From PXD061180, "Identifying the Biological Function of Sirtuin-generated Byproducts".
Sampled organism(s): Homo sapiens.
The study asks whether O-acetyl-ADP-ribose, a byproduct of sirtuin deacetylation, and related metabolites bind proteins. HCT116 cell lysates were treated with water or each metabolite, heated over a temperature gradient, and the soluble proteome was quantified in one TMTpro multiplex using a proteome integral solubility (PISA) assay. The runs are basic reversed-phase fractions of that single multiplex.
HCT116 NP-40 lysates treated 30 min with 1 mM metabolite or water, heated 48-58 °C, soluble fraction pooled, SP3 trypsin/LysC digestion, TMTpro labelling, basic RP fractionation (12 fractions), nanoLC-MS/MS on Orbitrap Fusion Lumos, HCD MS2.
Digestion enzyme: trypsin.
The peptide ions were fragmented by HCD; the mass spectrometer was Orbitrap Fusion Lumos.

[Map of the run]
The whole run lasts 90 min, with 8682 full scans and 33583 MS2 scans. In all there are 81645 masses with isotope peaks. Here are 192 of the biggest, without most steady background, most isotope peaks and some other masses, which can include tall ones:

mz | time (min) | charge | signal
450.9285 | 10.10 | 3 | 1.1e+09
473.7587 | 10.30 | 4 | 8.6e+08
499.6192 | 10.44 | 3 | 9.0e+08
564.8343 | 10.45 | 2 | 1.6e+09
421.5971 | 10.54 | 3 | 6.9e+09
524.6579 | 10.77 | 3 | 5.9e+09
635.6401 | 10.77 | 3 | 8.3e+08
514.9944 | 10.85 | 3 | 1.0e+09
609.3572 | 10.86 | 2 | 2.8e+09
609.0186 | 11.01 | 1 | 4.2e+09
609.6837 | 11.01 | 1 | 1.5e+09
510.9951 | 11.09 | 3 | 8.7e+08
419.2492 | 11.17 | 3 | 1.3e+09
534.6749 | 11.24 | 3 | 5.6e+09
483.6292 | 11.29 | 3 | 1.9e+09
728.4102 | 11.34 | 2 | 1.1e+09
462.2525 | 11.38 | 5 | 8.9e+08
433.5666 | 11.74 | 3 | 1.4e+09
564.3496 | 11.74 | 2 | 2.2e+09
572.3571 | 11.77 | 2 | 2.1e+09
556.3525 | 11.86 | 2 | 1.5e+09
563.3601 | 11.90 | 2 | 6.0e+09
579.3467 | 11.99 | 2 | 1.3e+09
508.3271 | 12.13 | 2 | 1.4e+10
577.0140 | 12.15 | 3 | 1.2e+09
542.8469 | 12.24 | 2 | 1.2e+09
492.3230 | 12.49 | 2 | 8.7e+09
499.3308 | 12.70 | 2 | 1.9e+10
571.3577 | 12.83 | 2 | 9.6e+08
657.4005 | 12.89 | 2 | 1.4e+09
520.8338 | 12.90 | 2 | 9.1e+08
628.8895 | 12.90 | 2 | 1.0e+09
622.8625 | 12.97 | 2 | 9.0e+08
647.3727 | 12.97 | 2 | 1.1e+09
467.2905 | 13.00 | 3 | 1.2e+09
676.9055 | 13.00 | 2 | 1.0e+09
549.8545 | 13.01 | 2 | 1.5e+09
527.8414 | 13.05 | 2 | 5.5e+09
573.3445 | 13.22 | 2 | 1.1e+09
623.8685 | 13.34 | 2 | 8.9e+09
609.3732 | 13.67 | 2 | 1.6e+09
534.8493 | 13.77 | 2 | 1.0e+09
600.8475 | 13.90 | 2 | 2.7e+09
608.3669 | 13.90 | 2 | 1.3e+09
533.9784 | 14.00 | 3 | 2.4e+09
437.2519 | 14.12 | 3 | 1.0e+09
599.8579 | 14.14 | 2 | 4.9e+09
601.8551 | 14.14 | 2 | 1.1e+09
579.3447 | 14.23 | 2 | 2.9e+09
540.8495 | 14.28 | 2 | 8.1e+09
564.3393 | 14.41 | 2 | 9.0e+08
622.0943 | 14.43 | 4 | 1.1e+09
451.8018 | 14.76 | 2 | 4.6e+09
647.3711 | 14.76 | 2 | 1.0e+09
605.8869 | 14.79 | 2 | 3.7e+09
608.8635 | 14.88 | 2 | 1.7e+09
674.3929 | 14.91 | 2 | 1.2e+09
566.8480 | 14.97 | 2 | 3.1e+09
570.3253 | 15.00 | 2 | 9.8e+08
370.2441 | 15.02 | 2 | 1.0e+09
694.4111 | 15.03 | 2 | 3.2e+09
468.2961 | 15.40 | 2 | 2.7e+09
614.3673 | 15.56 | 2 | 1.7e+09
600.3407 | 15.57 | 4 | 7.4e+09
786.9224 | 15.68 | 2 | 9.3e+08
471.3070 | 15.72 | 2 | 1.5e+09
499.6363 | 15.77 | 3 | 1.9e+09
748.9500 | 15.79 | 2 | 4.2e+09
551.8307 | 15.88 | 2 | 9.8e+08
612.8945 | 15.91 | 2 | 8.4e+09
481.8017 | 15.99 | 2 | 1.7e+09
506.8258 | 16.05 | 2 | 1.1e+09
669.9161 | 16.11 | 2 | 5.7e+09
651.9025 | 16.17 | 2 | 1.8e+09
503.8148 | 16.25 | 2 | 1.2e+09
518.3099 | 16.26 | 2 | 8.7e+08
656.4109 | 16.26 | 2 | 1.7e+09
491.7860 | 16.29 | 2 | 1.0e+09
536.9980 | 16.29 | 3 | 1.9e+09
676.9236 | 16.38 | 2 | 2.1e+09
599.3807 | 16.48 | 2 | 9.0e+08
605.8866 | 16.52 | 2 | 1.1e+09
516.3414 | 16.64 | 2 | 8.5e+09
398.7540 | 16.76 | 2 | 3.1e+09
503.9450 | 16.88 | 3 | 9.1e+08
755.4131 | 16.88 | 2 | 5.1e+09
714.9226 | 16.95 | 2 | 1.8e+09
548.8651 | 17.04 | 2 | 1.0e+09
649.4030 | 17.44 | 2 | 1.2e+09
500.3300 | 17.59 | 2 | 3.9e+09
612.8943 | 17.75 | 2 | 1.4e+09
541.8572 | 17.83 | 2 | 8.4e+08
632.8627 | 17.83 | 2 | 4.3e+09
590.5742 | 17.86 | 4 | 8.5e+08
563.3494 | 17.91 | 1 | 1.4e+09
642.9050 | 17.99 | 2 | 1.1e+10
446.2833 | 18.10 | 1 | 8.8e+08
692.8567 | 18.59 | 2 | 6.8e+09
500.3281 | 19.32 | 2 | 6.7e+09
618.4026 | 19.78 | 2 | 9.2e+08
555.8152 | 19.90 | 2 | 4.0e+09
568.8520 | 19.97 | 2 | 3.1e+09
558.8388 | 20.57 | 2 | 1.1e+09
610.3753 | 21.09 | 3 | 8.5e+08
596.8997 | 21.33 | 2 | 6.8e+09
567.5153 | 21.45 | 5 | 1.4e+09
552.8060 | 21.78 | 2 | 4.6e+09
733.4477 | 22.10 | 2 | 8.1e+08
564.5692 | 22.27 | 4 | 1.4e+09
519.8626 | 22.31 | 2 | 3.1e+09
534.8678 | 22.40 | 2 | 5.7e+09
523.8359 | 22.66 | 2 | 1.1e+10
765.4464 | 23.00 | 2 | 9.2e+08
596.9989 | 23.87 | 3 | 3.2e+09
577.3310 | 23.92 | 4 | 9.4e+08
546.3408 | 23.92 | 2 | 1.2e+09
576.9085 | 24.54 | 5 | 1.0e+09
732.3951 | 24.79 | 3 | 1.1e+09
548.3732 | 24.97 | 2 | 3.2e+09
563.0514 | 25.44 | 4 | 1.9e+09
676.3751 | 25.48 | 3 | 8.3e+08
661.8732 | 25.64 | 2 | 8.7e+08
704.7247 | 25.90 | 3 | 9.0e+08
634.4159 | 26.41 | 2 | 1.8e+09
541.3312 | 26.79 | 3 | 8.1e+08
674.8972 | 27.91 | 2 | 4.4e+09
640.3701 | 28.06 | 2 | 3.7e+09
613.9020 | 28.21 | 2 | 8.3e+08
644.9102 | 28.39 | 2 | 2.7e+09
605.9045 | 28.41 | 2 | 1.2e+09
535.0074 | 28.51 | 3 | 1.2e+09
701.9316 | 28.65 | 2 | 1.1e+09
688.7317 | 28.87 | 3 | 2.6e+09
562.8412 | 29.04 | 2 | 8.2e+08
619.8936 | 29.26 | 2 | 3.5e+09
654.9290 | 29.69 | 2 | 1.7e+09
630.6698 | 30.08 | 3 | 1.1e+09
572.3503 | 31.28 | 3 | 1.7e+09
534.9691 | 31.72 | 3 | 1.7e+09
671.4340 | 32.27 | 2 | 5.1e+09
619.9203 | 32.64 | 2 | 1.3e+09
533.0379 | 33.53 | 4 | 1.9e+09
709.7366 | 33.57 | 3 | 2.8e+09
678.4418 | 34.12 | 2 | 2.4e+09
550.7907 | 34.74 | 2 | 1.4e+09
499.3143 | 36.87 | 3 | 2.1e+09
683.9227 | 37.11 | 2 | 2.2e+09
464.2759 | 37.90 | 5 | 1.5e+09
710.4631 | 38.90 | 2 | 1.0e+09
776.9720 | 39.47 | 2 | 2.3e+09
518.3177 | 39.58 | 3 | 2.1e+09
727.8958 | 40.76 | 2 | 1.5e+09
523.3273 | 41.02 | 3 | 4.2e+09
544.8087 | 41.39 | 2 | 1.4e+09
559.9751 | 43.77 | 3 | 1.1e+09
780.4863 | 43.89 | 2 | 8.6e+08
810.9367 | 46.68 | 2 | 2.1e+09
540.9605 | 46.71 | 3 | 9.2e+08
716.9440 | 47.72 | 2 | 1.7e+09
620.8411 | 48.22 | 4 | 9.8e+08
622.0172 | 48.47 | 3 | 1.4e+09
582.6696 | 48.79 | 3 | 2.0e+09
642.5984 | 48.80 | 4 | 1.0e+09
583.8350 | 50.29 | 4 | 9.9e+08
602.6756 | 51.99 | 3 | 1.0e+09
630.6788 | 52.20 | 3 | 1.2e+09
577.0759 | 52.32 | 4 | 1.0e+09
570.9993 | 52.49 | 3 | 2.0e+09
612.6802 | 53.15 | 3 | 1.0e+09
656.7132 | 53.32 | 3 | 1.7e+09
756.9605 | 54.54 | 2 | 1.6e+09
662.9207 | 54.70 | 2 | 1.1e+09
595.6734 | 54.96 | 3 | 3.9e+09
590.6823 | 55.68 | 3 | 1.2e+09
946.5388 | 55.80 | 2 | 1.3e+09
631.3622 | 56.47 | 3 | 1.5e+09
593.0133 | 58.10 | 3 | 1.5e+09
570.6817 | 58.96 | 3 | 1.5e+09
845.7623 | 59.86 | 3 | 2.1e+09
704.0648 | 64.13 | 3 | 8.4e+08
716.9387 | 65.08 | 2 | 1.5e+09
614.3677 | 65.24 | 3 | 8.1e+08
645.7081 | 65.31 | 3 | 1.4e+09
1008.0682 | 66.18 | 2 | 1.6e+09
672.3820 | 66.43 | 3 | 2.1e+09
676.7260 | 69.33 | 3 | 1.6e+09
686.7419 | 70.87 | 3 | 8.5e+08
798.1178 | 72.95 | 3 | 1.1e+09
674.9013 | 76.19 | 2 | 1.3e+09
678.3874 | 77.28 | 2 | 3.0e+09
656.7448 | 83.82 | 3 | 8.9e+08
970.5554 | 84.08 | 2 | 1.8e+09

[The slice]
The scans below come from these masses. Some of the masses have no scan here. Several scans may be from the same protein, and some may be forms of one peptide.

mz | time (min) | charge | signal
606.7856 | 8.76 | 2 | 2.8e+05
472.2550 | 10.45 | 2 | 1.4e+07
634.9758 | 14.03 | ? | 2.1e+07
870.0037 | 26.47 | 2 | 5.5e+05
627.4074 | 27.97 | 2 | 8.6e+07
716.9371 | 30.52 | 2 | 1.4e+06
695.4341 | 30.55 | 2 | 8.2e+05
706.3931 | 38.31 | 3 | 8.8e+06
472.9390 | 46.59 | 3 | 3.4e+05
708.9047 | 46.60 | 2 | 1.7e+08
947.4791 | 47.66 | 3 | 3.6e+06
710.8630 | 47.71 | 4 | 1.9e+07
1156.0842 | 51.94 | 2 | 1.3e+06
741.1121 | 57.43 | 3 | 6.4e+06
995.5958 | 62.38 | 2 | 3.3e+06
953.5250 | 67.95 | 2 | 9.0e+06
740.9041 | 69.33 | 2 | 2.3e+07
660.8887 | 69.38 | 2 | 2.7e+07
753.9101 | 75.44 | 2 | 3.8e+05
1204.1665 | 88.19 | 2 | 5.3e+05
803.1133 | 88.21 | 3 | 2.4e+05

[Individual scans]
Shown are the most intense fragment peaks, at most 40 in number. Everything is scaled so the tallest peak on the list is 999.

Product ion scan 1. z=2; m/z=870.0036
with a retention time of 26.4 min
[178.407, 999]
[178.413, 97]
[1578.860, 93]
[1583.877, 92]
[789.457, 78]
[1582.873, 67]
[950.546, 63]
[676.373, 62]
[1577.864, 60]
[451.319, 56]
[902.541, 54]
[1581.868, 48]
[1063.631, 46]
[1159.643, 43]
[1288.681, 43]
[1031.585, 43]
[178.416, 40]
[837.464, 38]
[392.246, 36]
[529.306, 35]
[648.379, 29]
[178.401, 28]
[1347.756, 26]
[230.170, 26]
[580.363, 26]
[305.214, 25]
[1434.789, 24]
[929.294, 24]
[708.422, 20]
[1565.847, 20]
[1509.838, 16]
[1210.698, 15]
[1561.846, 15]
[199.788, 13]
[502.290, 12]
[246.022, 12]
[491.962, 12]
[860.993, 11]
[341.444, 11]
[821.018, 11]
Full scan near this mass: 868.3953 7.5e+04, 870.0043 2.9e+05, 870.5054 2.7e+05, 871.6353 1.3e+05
ID: [TMTpro]-SHFLLEQEK[TMTpro] (confidence 0.99)
Source protein: ATR-interacting protein (ATRIP, Q8WXE1)
Ions assigned:
- 305.214: tag ion
- 392.246: b1
- 451.319: y1
- 529.306: b2
- 580.363: y2
- 648.379: a3
- 676.373: b3
- 708.422: y3
- 789.457: b4
- 837.464: y4
- 860.993: parent-H2O^2+
- 902.541: b5
- 950.546: y5
- 1031.585: b6
- 1063.631: y6
- 1159.643: b7
- 1210.698: y7
- 1288.681: b8
- 1347.756: y8

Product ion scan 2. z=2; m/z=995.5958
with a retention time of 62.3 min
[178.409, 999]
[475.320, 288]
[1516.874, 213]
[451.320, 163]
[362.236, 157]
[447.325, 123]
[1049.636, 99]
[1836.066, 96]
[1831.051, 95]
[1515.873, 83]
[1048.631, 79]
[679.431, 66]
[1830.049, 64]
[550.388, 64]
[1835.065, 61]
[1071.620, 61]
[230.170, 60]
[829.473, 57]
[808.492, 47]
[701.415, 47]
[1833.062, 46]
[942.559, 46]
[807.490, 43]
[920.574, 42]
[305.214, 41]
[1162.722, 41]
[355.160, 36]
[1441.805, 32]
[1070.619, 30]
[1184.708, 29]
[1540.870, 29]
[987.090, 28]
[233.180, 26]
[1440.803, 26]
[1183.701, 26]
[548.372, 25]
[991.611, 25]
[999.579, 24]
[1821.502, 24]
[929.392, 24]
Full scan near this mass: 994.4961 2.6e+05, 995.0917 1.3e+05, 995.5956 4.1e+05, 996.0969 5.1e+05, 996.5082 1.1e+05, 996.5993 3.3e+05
ID: [TMTpro]-GIPEQIGALQEVK[TMTpro] (confidence 0.99)
Source protein: Volume-regulated anion channel subunit LRRC8E (LRRC8E, Q6NSJ5)
Ions assigned:
- 305.214: tag ion
- 355.160: PEQ internal
- 362.236: b1
- 447.325: a2
- 451.320: y1
- 475.320: b2
- 550.388: y2
- 679.431: y3
- 701.415: b4
- 807.490: y4
- 829.473: b5
- 920.574: y5
- 942.559: b6
- 987.090: parent-NH3^2+
- 991.611: y6
- 999.579: b7
- 1048.631: y7
- 1049.636: y7 isotope
- 1070.619: b8
- 1183.701: b9
- 1184.708: b9 isotope
- 1440.803: b11
- 1441.805: b11 isotope
- 1515.873: y11

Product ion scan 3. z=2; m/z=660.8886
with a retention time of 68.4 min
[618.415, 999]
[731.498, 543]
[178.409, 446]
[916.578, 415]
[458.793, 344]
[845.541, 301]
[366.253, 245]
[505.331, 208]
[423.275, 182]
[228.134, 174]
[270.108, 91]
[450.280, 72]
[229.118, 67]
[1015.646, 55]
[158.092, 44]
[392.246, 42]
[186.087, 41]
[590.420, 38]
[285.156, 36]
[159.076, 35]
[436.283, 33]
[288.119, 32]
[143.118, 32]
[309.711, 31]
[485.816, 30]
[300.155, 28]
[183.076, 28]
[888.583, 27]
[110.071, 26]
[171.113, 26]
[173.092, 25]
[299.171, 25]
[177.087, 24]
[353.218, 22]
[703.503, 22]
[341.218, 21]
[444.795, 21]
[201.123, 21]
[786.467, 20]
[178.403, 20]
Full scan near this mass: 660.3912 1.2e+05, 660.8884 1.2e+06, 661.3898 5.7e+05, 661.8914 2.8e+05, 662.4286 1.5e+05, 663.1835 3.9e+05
ID: [TMTpro]-SLLINAVEAS (confidence 0.99)
Source protein: Pyrroline-5-carboxylate reductase 2 (PYCR2, Q96C36) (or a close relative)
Ions assigned:
- 143.118: AV-CO internal
- 158.092: NA-CO internal
- 159.076: y2-H2O
- 171.113: AV internal
- 177.087: y2
- 186.087: NA internal
- 201.123: VE-CO internal
- 228.134: IN internal
- 229.118: VE internal
- 285.156: NAV internal
- 288.119: y3-H2O
- 299.171: INA internal
- 300.155: AVE internal
- 341.218: LIN internal
- 392.246: b1
- 505.331: b2
- 590.420: a3
- 618.415: b3
- 703.503: a4
- 731.498: b4
- 845.541: b5
- 888.583: a6
- 916.578: b6
- 1015.646: b7

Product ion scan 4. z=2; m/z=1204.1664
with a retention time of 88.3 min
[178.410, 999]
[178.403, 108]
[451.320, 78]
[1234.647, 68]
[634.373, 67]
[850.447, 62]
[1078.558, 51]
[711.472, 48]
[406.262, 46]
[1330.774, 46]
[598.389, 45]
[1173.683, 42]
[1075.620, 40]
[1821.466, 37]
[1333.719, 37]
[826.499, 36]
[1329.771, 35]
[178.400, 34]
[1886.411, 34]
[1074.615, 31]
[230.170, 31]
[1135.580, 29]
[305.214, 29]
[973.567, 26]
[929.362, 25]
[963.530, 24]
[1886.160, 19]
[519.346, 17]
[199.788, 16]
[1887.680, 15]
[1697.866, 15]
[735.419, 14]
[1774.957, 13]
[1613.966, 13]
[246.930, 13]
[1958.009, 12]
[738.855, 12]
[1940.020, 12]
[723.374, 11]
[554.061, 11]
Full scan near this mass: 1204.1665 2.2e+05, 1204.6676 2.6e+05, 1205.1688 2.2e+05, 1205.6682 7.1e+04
ID: [TMTpro]-TLDTDLDGVVTFDLFK[TMTpro] (confidence 0.99)
Source protein: Calpain-1 catalytic subunit (CAPN1, P07384)
Ions assigned:
- 305.214: tag ion
- 406.262: b1
- 451.320: y1
- 519.346: b2
- 598.389: y2
- 634.373: b3
- 711.472: y3
- 735.419: b4
- 826.499: y4
- 850.447: b5
- 963.530: b6
- 973.567: y5
- 1074.615: y6
- 1075.620: y6 isotope
- 1078.558: b7
- 1135.580: b8
- 1173.683: y7
- 1234.647: b9
- 1329.771: y9
- 1330.774: y9 isotope
- 1333.719: b10

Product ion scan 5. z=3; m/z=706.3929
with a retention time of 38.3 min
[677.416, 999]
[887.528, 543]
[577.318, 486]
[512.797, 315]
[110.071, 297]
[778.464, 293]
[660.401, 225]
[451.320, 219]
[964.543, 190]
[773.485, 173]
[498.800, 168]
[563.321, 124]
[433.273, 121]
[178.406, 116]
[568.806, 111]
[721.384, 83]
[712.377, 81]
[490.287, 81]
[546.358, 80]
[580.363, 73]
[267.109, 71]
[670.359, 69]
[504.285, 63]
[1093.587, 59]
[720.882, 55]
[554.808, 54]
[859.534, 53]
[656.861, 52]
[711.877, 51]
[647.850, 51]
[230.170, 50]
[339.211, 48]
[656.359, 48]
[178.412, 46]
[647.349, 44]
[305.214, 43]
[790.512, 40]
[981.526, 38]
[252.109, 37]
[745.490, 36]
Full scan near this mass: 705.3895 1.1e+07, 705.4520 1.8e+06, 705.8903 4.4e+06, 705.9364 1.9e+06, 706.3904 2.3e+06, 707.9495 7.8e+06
ID: [TMTpro]-QLNLNHEWTPEK[TMTpro] (confidence 0.99)
Source protein: Volume-regulated anion channel subunit LRRC8E (LRRC8E, Q6NSJ5)
Ions assigned:
- 110.071: immonium H
- 252.109: NH internal
- 267.109: HE internal
- 305.214: tag ion
- 339.211: y3^2+
- 433.273: b1
- 451.320: y1
- 504.285: b6-NH3^2+
- 512.797: b6^2+
- 546.358: b2
- 568.806: b7-NH3^2+
- 577.318: b7^2+
- 580.363: y2
- 660.401: b3
- 670.359: b8^2+
- 677.416: y3
- 711.877: b9-H2O^2+
- 712.377: b9-H2O^2+ isotope
- 720.882: b9^2+
- 721.384: b9^2+ isotope
- 745.490: a4
- 773.485: b4
- 778.464: y4
- 859.534: a5
- 887.528: b5
- 964.543: y5
- 1093.587: y6

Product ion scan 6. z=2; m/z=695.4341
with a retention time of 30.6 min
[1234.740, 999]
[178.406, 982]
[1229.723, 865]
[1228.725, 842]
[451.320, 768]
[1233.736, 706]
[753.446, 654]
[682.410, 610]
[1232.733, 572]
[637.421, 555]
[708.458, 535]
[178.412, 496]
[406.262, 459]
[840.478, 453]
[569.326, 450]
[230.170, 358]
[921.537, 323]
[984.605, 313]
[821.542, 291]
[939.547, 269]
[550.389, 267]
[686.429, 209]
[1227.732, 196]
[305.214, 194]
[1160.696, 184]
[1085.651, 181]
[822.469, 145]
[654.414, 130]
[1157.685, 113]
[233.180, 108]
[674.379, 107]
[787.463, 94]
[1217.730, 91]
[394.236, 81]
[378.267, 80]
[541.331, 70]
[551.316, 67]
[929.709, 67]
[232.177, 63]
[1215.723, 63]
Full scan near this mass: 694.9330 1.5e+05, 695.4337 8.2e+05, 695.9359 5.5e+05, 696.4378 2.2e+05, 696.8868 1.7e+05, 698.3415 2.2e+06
ID: [TMTpro]-TYLASVK[TMTpro] (confidence 0.99)
Source protein: Myc box-dependent-interacting protein 1 (BIN1, O00499)
Ions assigned:
- 305.214: tag ion
- 378.267: a1
- 406.262: b1
- 451.320: y1
- 541.331: a2
- 550.389: y2
- 551.316: b2-H2O
- 569.326: b2
- 637.421: y3
- 654.414: a3
- 682.410: b3
- 686.429: parent-H2O^2+
- 708.458: y4
- 753.446: b4
- 821.542: y5
- 822.469: b5-H2O
- 840.478: b5
- 921.537: b6-H2O
- 939.547: b6
- 984.605: y6

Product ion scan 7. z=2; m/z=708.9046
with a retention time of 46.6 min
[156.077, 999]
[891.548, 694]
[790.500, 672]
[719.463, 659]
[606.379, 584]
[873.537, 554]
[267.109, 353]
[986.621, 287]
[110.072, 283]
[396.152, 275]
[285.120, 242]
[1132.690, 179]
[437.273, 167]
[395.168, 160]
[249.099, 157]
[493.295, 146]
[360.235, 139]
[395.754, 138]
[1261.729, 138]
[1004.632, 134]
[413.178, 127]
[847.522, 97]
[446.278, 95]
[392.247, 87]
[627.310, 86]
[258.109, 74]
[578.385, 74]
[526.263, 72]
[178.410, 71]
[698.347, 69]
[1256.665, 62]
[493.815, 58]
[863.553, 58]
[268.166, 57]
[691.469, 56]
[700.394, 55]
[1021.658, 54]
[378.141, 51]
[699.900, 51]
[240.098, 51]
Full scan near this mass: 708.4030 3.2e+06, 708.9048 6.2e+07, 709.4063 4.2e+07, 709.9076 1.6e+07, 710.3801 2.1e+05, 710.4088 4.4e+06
ID: [TMTpro]-STLLATIQEH (confidence 0.99)
Source protein: Gephyrin (GPHN, Q9NQX3)
Ions assigned:
- 110.072: immonium H
- 156.077: y1
- 240.098: QE-H2O internal
- 258.109: QE internal
- 267.109: y2-H2O
- 285.120: y2
- 392.247: b1
- 395.168: y3-H2O
- 396.152: y3-NH3
- 413.178: y3
- 493.295: b2
- 526.263: y4
- 578.385: a3
- 606.379: b3
- 627.310: y5
- 691.469: a4
- 698.347: y6
- 699.900: parent-H2O^2+
- 700.394: parent-NH3^2+
- 719.463: b4
- 790.500: b5
- 863.553: a6
- 873.537: b6-H2O
- 891.548: b6
- 986.621: b7-H2O
- 1004.632: b7
- 1132.690: b8
- 1261.729: b9

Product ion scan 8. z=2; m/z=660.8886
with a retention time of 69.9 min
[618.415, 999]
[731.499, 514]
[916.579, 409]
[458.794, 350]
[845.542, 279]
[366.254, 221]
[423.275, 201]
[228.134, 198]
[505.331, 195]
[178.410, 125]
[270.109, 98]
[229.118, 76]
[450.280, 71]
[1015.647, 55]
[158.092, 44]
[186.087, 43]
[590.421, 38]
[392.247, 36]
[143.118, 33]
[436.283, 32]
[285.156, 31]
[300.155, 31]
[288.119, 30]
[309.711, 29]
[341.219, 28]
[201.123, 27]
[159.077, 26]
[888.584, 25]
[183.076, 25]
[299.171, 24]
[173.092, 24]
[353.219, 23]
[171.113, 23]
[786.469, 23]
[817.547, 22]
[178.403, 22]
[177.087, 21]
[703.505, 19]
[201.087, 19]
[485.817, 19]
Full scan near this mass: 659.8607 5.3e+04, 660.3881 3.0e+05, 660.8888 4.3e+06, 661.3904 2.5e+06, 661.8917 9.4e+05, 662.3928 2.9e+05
The same precursor as scan 3, but 2 min later. Recurring here: scan 3's b1, b2, b3, b4, b5, b6, b7 and y2.
ID: [TMTpro]-SLLINAVEAS (confidence 0.99)
Source protein: Pyrroline-5-carboxylate reductase 2 (PYCR2, Q96C36) (or a close relative)
Ions assigned:
- 143.118: AV-CO internal
- 158.092: NA-CO internal
- 159.077: y2-H2O
- 171.113: AV internal
- 173.092: EA-CO internal
- 177.087: y2
- 183.076: EA-H2O internal
- 186.087: NA internal
- 201.087: EA internal
- 201.123: VE-CO internal
- 228.134: IN internal
- 229.118: VE internal
- 285.156: NAV internal
- 288.119: y3-H2O
- 299.171: INA internal
- 300.155: AVE internal
- 341.219: LIN internal
- 392.247: b1
- 505.331: b2
- 590.421: a3
- 618.415: b3
- 703.505: a4
- 731.499: b4
- 817.547: a5
- 845.542: b5
- 888.584: a6
- 916.579: b6
- 1015.647: b7

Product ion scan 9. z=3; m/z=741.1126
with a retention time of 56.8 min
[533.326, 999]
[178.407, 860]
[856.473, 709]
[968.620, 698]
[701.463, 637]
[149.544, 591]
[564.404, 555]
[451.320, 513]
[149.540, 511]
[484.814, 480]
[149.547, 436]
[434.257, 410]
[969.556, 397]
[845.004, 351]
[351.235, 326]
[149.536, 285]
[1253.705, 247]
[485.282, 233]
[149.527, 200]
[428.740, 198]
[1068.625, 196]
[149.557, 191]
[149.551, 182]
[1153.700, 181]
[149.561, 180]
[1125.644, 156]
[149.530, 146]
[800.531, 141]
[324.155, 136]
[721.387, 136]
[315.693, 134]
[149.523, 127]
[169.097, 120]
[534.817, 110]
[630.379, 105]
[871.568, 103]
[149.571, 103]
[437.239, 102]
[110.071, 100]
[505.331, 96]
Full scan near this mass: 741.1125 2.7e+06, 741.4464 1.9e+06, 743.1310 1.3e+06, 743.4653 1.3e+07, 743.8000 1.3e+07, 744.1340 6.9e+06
ID: [TMTpro]-EVPPELVGQPAVHLK[TMTpro] (confidence 0.99)
Source protein: Calpain-1 catalytic subunit (CAPN1, P07384)
Ions assigned:
- 110.071: immonium H
- 169.097: PA internal
- 324.155: PPE internal
- 351.235: y3^2+
- 434.257: b1
- 437.239: PPEL internal
- 451.320: y1
- 484.814: y6^2+
- 505.331: a2
- 533.326: b2
- 564.404: y2
- 630.379: b3
- 701.463: y3
- 800.531: y4
- 845.004: y13^2+
- 856.473: b5
- 871.568: y5
- 968.620: y6
- 969.556: b6
- 1068.625: b7
- 1125.644: b8
- 1153.700: y8
- 1253.705: b9

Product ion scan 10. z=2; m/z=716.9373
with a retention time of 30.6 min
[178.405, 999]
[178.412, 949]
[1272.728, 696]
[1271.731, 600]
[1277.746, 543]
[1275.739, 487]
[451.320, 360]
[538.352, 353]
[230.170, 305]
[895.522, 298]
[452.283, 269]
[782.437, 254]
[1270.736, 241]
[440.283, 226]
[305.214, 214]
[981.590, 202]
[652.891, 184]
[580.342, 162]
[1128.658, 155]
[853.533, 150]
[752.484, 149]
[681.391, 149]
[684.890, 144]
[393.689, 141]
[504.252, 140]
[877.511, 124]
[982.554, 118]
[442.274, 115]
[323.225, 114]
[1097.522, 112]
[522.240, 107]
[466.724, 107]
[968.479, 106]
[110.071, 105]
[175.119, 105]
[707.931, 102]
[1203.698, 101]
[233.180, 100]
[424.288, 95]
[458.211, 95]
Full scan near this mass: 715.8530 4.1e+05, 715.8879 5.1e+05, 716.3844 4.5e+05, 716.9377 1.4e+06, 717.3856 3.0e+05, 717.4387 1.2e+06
ID: [TMTpro]-FQTTISK[TMTpro] (confidence 0.99)
Source protein: Proteasome activator complex subunit 2 (PSME2, Q9UL46)
Ions assigned:
- 305.214: tag ion
- 424.288: a1
- 451.320: y1
- 452.283: b1
- 538.352: y2
- 580.342: b2
- 681.391: b3
- 707.931: parent-H2O^2+
- 752.484: y4
- 782.437: b4
- 853.533: y5
- 877.511: b5-H2O
- 895.522: b5
- 981.590: y6
- 982.554: b6

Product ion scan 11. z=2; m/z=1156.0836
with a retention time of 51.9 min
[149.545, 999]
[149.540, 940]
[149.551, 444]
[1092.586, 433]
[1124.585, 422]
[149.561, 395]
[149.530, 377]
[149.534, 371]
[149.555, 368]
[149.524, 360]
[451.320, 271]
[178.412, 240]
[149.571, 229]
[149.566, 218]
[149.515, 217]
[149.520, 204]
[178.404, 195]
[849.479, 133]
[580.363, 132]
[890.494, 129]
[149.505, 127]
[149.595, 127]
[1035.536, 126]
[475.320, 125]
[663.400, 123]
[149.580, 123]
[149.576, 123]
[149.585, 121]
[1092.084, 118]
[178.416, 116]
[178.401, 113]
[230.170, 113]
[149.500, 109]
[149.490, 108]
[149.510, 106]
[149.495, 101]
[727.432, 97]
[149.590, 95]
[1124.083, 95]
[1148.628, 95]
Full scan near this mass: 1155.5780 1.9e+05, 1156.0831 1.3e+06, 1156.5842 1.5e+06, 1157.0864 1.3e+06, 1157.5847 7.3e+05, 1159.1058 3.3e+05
ID: [TMTpro]-GLM[Oxidation]YQWIEQDM[Oxidation]EK[TMTpro] (confidence 0.90)
Source protein: 5'-nucleotidase domain-containing protein 2 (NT5DC2, Q9H857)
Ions assigned:
- 451.320: y1
- 475.320: b2
- 580.363: y2
- 663.400: y3-CH4SO
- 849.479: b5-CH4SO
- 1124.083: parent-CH4SO^2+

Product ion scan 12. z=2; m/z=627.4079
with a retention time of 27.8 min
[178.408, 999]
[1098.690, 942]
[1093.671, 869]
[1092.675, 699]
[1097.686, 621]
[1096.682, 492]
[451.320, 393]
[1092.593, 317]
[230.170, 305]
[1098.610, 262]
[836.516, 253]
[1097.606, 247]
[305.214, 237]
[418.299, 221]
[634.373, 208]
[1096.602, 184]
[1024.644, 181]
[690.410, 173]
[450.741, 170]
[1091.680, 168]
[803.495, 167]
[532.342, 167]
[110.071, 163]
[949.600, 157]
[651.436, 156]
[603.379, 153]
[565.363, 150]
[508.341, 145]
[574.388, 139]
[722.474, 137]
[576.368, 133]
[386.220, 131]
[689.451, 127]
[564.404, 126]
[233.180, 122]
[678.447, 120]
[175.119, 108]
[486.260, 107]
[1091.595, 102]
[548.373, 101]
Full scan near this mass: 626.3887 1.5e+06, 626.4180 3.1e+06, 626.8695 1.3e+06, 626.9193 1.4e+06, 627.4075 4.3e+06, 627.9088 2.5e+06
ID: [TMTpro]-SLALGGK[TMTpro] (confidence 0.50); alternatively [TMTpro]-LSALGGK[TMTpro] (confidence 0.40)
The order of two neighbouring residues is in doubt.
Source protein: Pyrroline-5-carboxylate reductase 2 (PYCR2, Q96C36), if the peptide is right
Ions assigned (best match):
- 305.214: tag ion
- 451.320: y1
- 508.341: y2
- 548.373: a3
- 565.363: y3
- 576.368: b3
- 678.447: y4
- 689.451: b4
- 803.495: b6

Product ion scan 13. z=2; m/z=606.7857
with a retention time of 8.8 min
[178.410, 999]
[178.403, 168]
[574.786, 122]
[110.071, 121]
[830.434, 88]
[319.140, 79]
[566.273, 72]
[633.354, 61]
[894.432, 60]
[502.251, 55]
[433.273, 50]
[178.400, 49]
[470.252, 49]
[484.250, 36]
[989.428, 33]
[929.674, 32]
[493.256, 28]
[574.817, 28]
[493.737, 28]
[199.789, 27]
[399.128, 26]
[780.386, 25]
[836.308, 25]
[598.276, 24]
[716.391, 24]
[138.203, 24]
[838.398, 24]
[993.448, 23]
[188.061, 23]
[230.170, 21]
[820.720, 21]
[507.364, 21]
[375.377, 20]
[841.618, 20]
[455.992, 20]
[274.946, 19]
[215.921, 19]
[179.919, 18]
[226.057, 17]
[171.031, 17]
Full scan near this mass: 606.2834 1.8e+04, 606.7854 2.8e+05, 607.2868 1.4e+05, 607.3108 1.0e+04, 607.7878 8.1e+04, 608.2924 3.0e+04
ID: [TMTpro]-QAEM[Oxidation]NHY (confidence 0.50); alternatively something else (confidence 0.50)
Source protein: Protein Njmu-R1 (C17orf75, Q9HAS0), if the peptide is right
Ions assigned:
- 110.071: immonium H
- 319.140: y2
- 433.273: b1
- 574.786: parent-CH4SO^2+
- 598.276: parent-NH3^2+
- 633.354: b3
- 716.391: b4-CH4SO
- 780.386: b4
- 830.434: b5-CH4SO
- 894.432: b5

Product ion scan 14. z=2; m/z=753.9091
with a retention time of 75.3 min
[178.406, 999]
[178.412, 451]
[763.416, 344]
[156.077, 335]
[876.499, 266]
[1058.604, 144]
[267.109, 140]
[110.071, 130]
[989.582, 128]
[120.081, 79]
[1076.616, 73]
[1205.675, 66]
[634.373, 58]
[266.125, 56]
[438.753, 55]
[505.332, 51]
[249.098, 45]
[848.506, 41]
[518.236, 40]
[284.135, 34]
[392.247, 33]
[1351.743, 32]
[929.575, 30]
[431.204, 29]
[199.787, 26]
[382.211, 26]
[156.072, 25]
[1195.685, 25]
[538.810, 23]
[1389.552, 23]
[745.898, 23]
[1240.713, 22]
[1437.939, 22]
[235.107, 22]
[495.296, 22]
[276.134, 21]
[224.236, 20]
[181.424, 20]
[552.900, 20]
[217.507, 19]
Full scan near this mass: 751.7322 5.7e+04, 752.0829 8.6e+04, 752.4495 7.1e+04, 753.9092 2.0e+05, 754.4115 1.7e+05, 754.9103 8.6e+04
ID: [TMTpro]-SIEEILSFQH (confidence 0.99)
Source protein: Volume-regulated anion channel subunit LRRC8E (LRRC8E, Q6NSJ5)
Ions assigned:
- 110.071: immonium H
- 120.081: immonium F
- 156.077: y1
- 235.107: SF internal
- 266.125: y2-H2O
- 267.109: y2-NH3
- 276.134: FQ internal
- 284.135: y2
- 392.247: b1
- 431.204: y3
- 505.332: b2
- 518.236: y4
- 634.373: b3
- 763.416: b4
- 848.506: a5
- 876.499: b5
- 989.582: b6
- 1058.604: b7-H2O
- 1076.616: b7
- 1205.675: b8-H2O
- 1351.743: b9

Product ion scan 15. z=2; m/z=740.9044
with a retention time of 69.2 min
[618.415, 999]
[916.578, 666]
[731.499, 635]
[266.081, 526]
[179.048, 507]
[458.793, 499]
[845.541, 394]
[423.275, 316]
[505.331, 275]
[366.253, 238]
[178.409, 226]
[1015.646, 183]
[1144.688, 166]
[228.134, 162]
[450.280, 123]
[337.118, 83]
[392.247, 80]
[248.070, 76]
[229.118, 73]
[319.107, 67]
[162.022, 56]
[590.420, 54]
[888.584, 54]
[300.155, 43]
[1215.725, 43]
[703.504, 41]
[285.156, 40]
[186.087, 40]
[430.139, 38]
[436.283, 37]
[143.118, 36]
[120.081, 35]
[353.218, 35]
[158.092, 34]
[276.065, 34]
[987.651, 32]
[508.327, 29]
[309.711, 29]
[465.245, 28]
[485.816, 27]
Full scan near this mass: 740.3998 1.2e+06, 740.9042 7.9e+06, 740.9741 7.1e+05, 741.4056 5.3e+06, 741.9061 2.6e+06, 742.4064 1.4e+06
Compared with scan 3, the neutral mass is about 160.03 Da heavier. Recurring here: that scan's b1, b2, b3, b4, b5, b6 and b7. Shifted by that mass: scan 3's y2 to 337.118 (y3 here).
ID: [TMTpro]-SLLINAVEASC[Carbamidomethyl] (confidence 0.99)
Source protein: Pyrroline-5-carboxylate reductase 2 (PYCR2, Q96C36) (or a close relative)
Ions assigned:
- 158.092: NA-CO internal
- 179.048: y1
- 186.087: NA internal
- 228.134: IN internal
- 229.118: VE internal
- 248.070: y2-H2O
- 266.081: y2
- 285.156: NAV internal
- 300.155: AVE internal
- 319.107: y3-H2O
- 337.118: y3
- 392.247: b1
- 505.331: b2
- 590.420: a3
- 618.415: b3
- 703.504: a4
- 731.499: b4
- 845.541: b5
- 888.584: a6
- 916.578: b6
- 987.651: a7
- 1015.646: b7
- 1144.688: b8
- 1215.725: b9

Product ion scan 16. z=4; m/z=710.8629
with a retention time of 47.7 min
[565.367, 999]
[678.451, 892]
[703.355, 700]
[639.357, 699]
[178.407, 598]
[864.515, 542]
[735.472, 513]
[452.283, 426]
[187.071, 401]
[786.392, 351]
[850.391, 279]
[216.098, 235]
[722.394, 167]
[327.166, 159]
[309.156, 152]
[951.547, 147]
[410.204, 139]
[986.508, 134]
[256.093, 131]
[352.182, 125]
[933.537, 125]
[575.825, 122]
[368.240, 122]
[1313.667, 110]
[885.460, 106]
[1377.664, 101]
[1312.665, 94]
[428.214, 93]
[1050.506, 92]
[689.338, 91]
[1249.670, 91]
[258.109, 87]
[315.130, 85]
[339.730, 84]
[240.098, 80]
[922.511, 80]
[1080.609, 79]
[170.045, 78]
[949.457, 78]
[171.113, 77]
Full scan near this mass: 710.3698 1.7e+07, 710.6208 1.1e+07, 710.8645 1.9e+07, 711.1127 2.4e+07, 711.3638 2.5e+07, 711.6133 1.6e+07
ID: [TMTpro]-FIIGESQAGEQPTQTVM[Oxidation]PGQVM[Oxidation]R (confidence 0.90)
Source protein: Gephyrin (GPHN, Q9NQX3)
Ions assigned:
- 171.113: IG internal
- 187.071: GE internal
- 216.098: SQ internal
- 240.098: EQ-H2O internal
- 258.109: EQ internal
- 309.156: QPT-H2O internal
- 315.130: GEQ internal
- 327.166: QPT internal
- 352.182: y6^2+
- 428.214: PTQT internal
- 452.283: b1
- 565.367: b2
- 639.357: y6-CH4SO
- 678.451: b3
- 703.355: y6
- 735.472: b4
- 786.392: y7-CH4SO
- 850.391: y7
- 864.515: b5
- 885.460: y8-CH4SO
- 933.537: b6-H2O
- 949.457: y8
- 951.547: b6
- 986.508: y9-CH4SO
- 1050.506: y9
- 1312.665: y12-CH4SO
- 1313.667: y12-CH4SO isotope

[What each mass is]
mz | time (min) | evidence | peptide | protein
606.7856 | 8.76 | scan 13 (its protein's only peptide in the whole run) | [TMTpro]-QAEM[Oxidation]NHY (uncertain) | C17orf75, if the peptide is right (rests on one peptide)
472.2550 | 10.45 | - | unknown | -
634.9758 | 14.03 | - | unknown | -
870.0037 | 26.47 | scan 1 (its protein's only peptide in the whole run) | [TMTpro]-SHFLLEQEK[TMTpro] | ATRIP (rests on one peptide)
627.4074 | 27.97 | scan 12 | [TMTpro]-SLALGGK[TMTpro] (uncertain) | PYCR2, if the peptide is right
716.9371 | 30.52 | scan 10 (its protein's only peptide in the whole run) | [TMTpro]-FQTTISK[TMTpro] | PSME2 (rests on one peptide)
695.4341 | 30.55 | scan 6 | [TMTpro]-TYLASVK[TMTpro] | BIN1
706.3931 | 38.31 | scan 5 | [TMTpro]-QLNLNHEWTPEK[TMTpro] | LRRC8E
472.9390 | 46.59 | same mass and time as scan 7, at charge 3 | [TMTpro]-STLLATIQEH | GPHN
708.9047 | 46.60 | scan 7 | [TMTpro]-STLLATIQEH | GPHN
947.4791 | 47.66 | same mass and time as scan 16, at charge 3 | [TMTpro]-FIIGESQAGEQPTQTVM[Oxidation]PGQVM[Oxidation]R | GPHN
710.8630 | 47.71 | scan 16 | [TMTpro]-FIIGESQAGEQPTQTVM[Oxidation]PGQVM[Oxidation]R | GPHN
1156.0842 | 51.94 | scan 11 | [TMTpro]-GLM[Oxidation]YQWIEQDM[Oxidation]EK[TMTpro] | NT5DC2
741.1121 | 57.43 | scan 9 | [TMTpro]-EVPPELVGQPAVHLK[TMTpro] | CAPN1
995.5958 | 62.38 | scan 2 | [TMTpro]-GIPEQIGALQEVK[TMTpro] | LRRC8E
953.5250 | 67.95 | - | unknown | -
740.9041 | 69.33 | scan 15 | [TMTpro]-SLLINAVEASC[Carbamidomethyl] | PYCR2 (or a close relative)
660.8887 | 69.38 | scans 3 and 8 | [TMTpro]-SLLINAVEAS | PYCR2 (or a close relative)
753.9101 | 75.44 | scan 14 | [TMTpro]-SIEEILSFQH | LRRC8E
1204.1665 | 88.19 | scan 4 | [TMTpro]-TLDTDLDGVVTFDLFK[TMTpro] | CAPN1
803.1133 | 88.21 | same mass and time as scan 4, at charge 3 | [TMTpro]-TLDTDLDGVVTFDLFK[TMTpro] | CAPN1

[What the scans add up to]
- Scans 2, 5 and 14: 3 peptides of Volume-regulated anion channel subunit LRRC8E (LRRC8E, Q6NSJ5). These scans cover residues 76-88, 395-406 and 619-628 of its 796 residues.
- Scans 3, 8 and 15: 2 peptides of Pyrroline-5-carboxylate reductase 2 (PYCR2, Q96C36). These scans cover residues 252-262 of its 320 residues. Each could also come from a close relative. Scan 12 may belong here too.
- Scans 4 and 9: 2 peptides of Calpain-1 catalytic subunit (CAPN1, P07384). These scans cover residues 447-461 and 691-706 of its 714 residues.
- Scans 7 and 16: 2 peptides of Gephyrin (GPHN, Q9NQX3). These scans cover residues 388-410 and 528-537 of its 736 residues.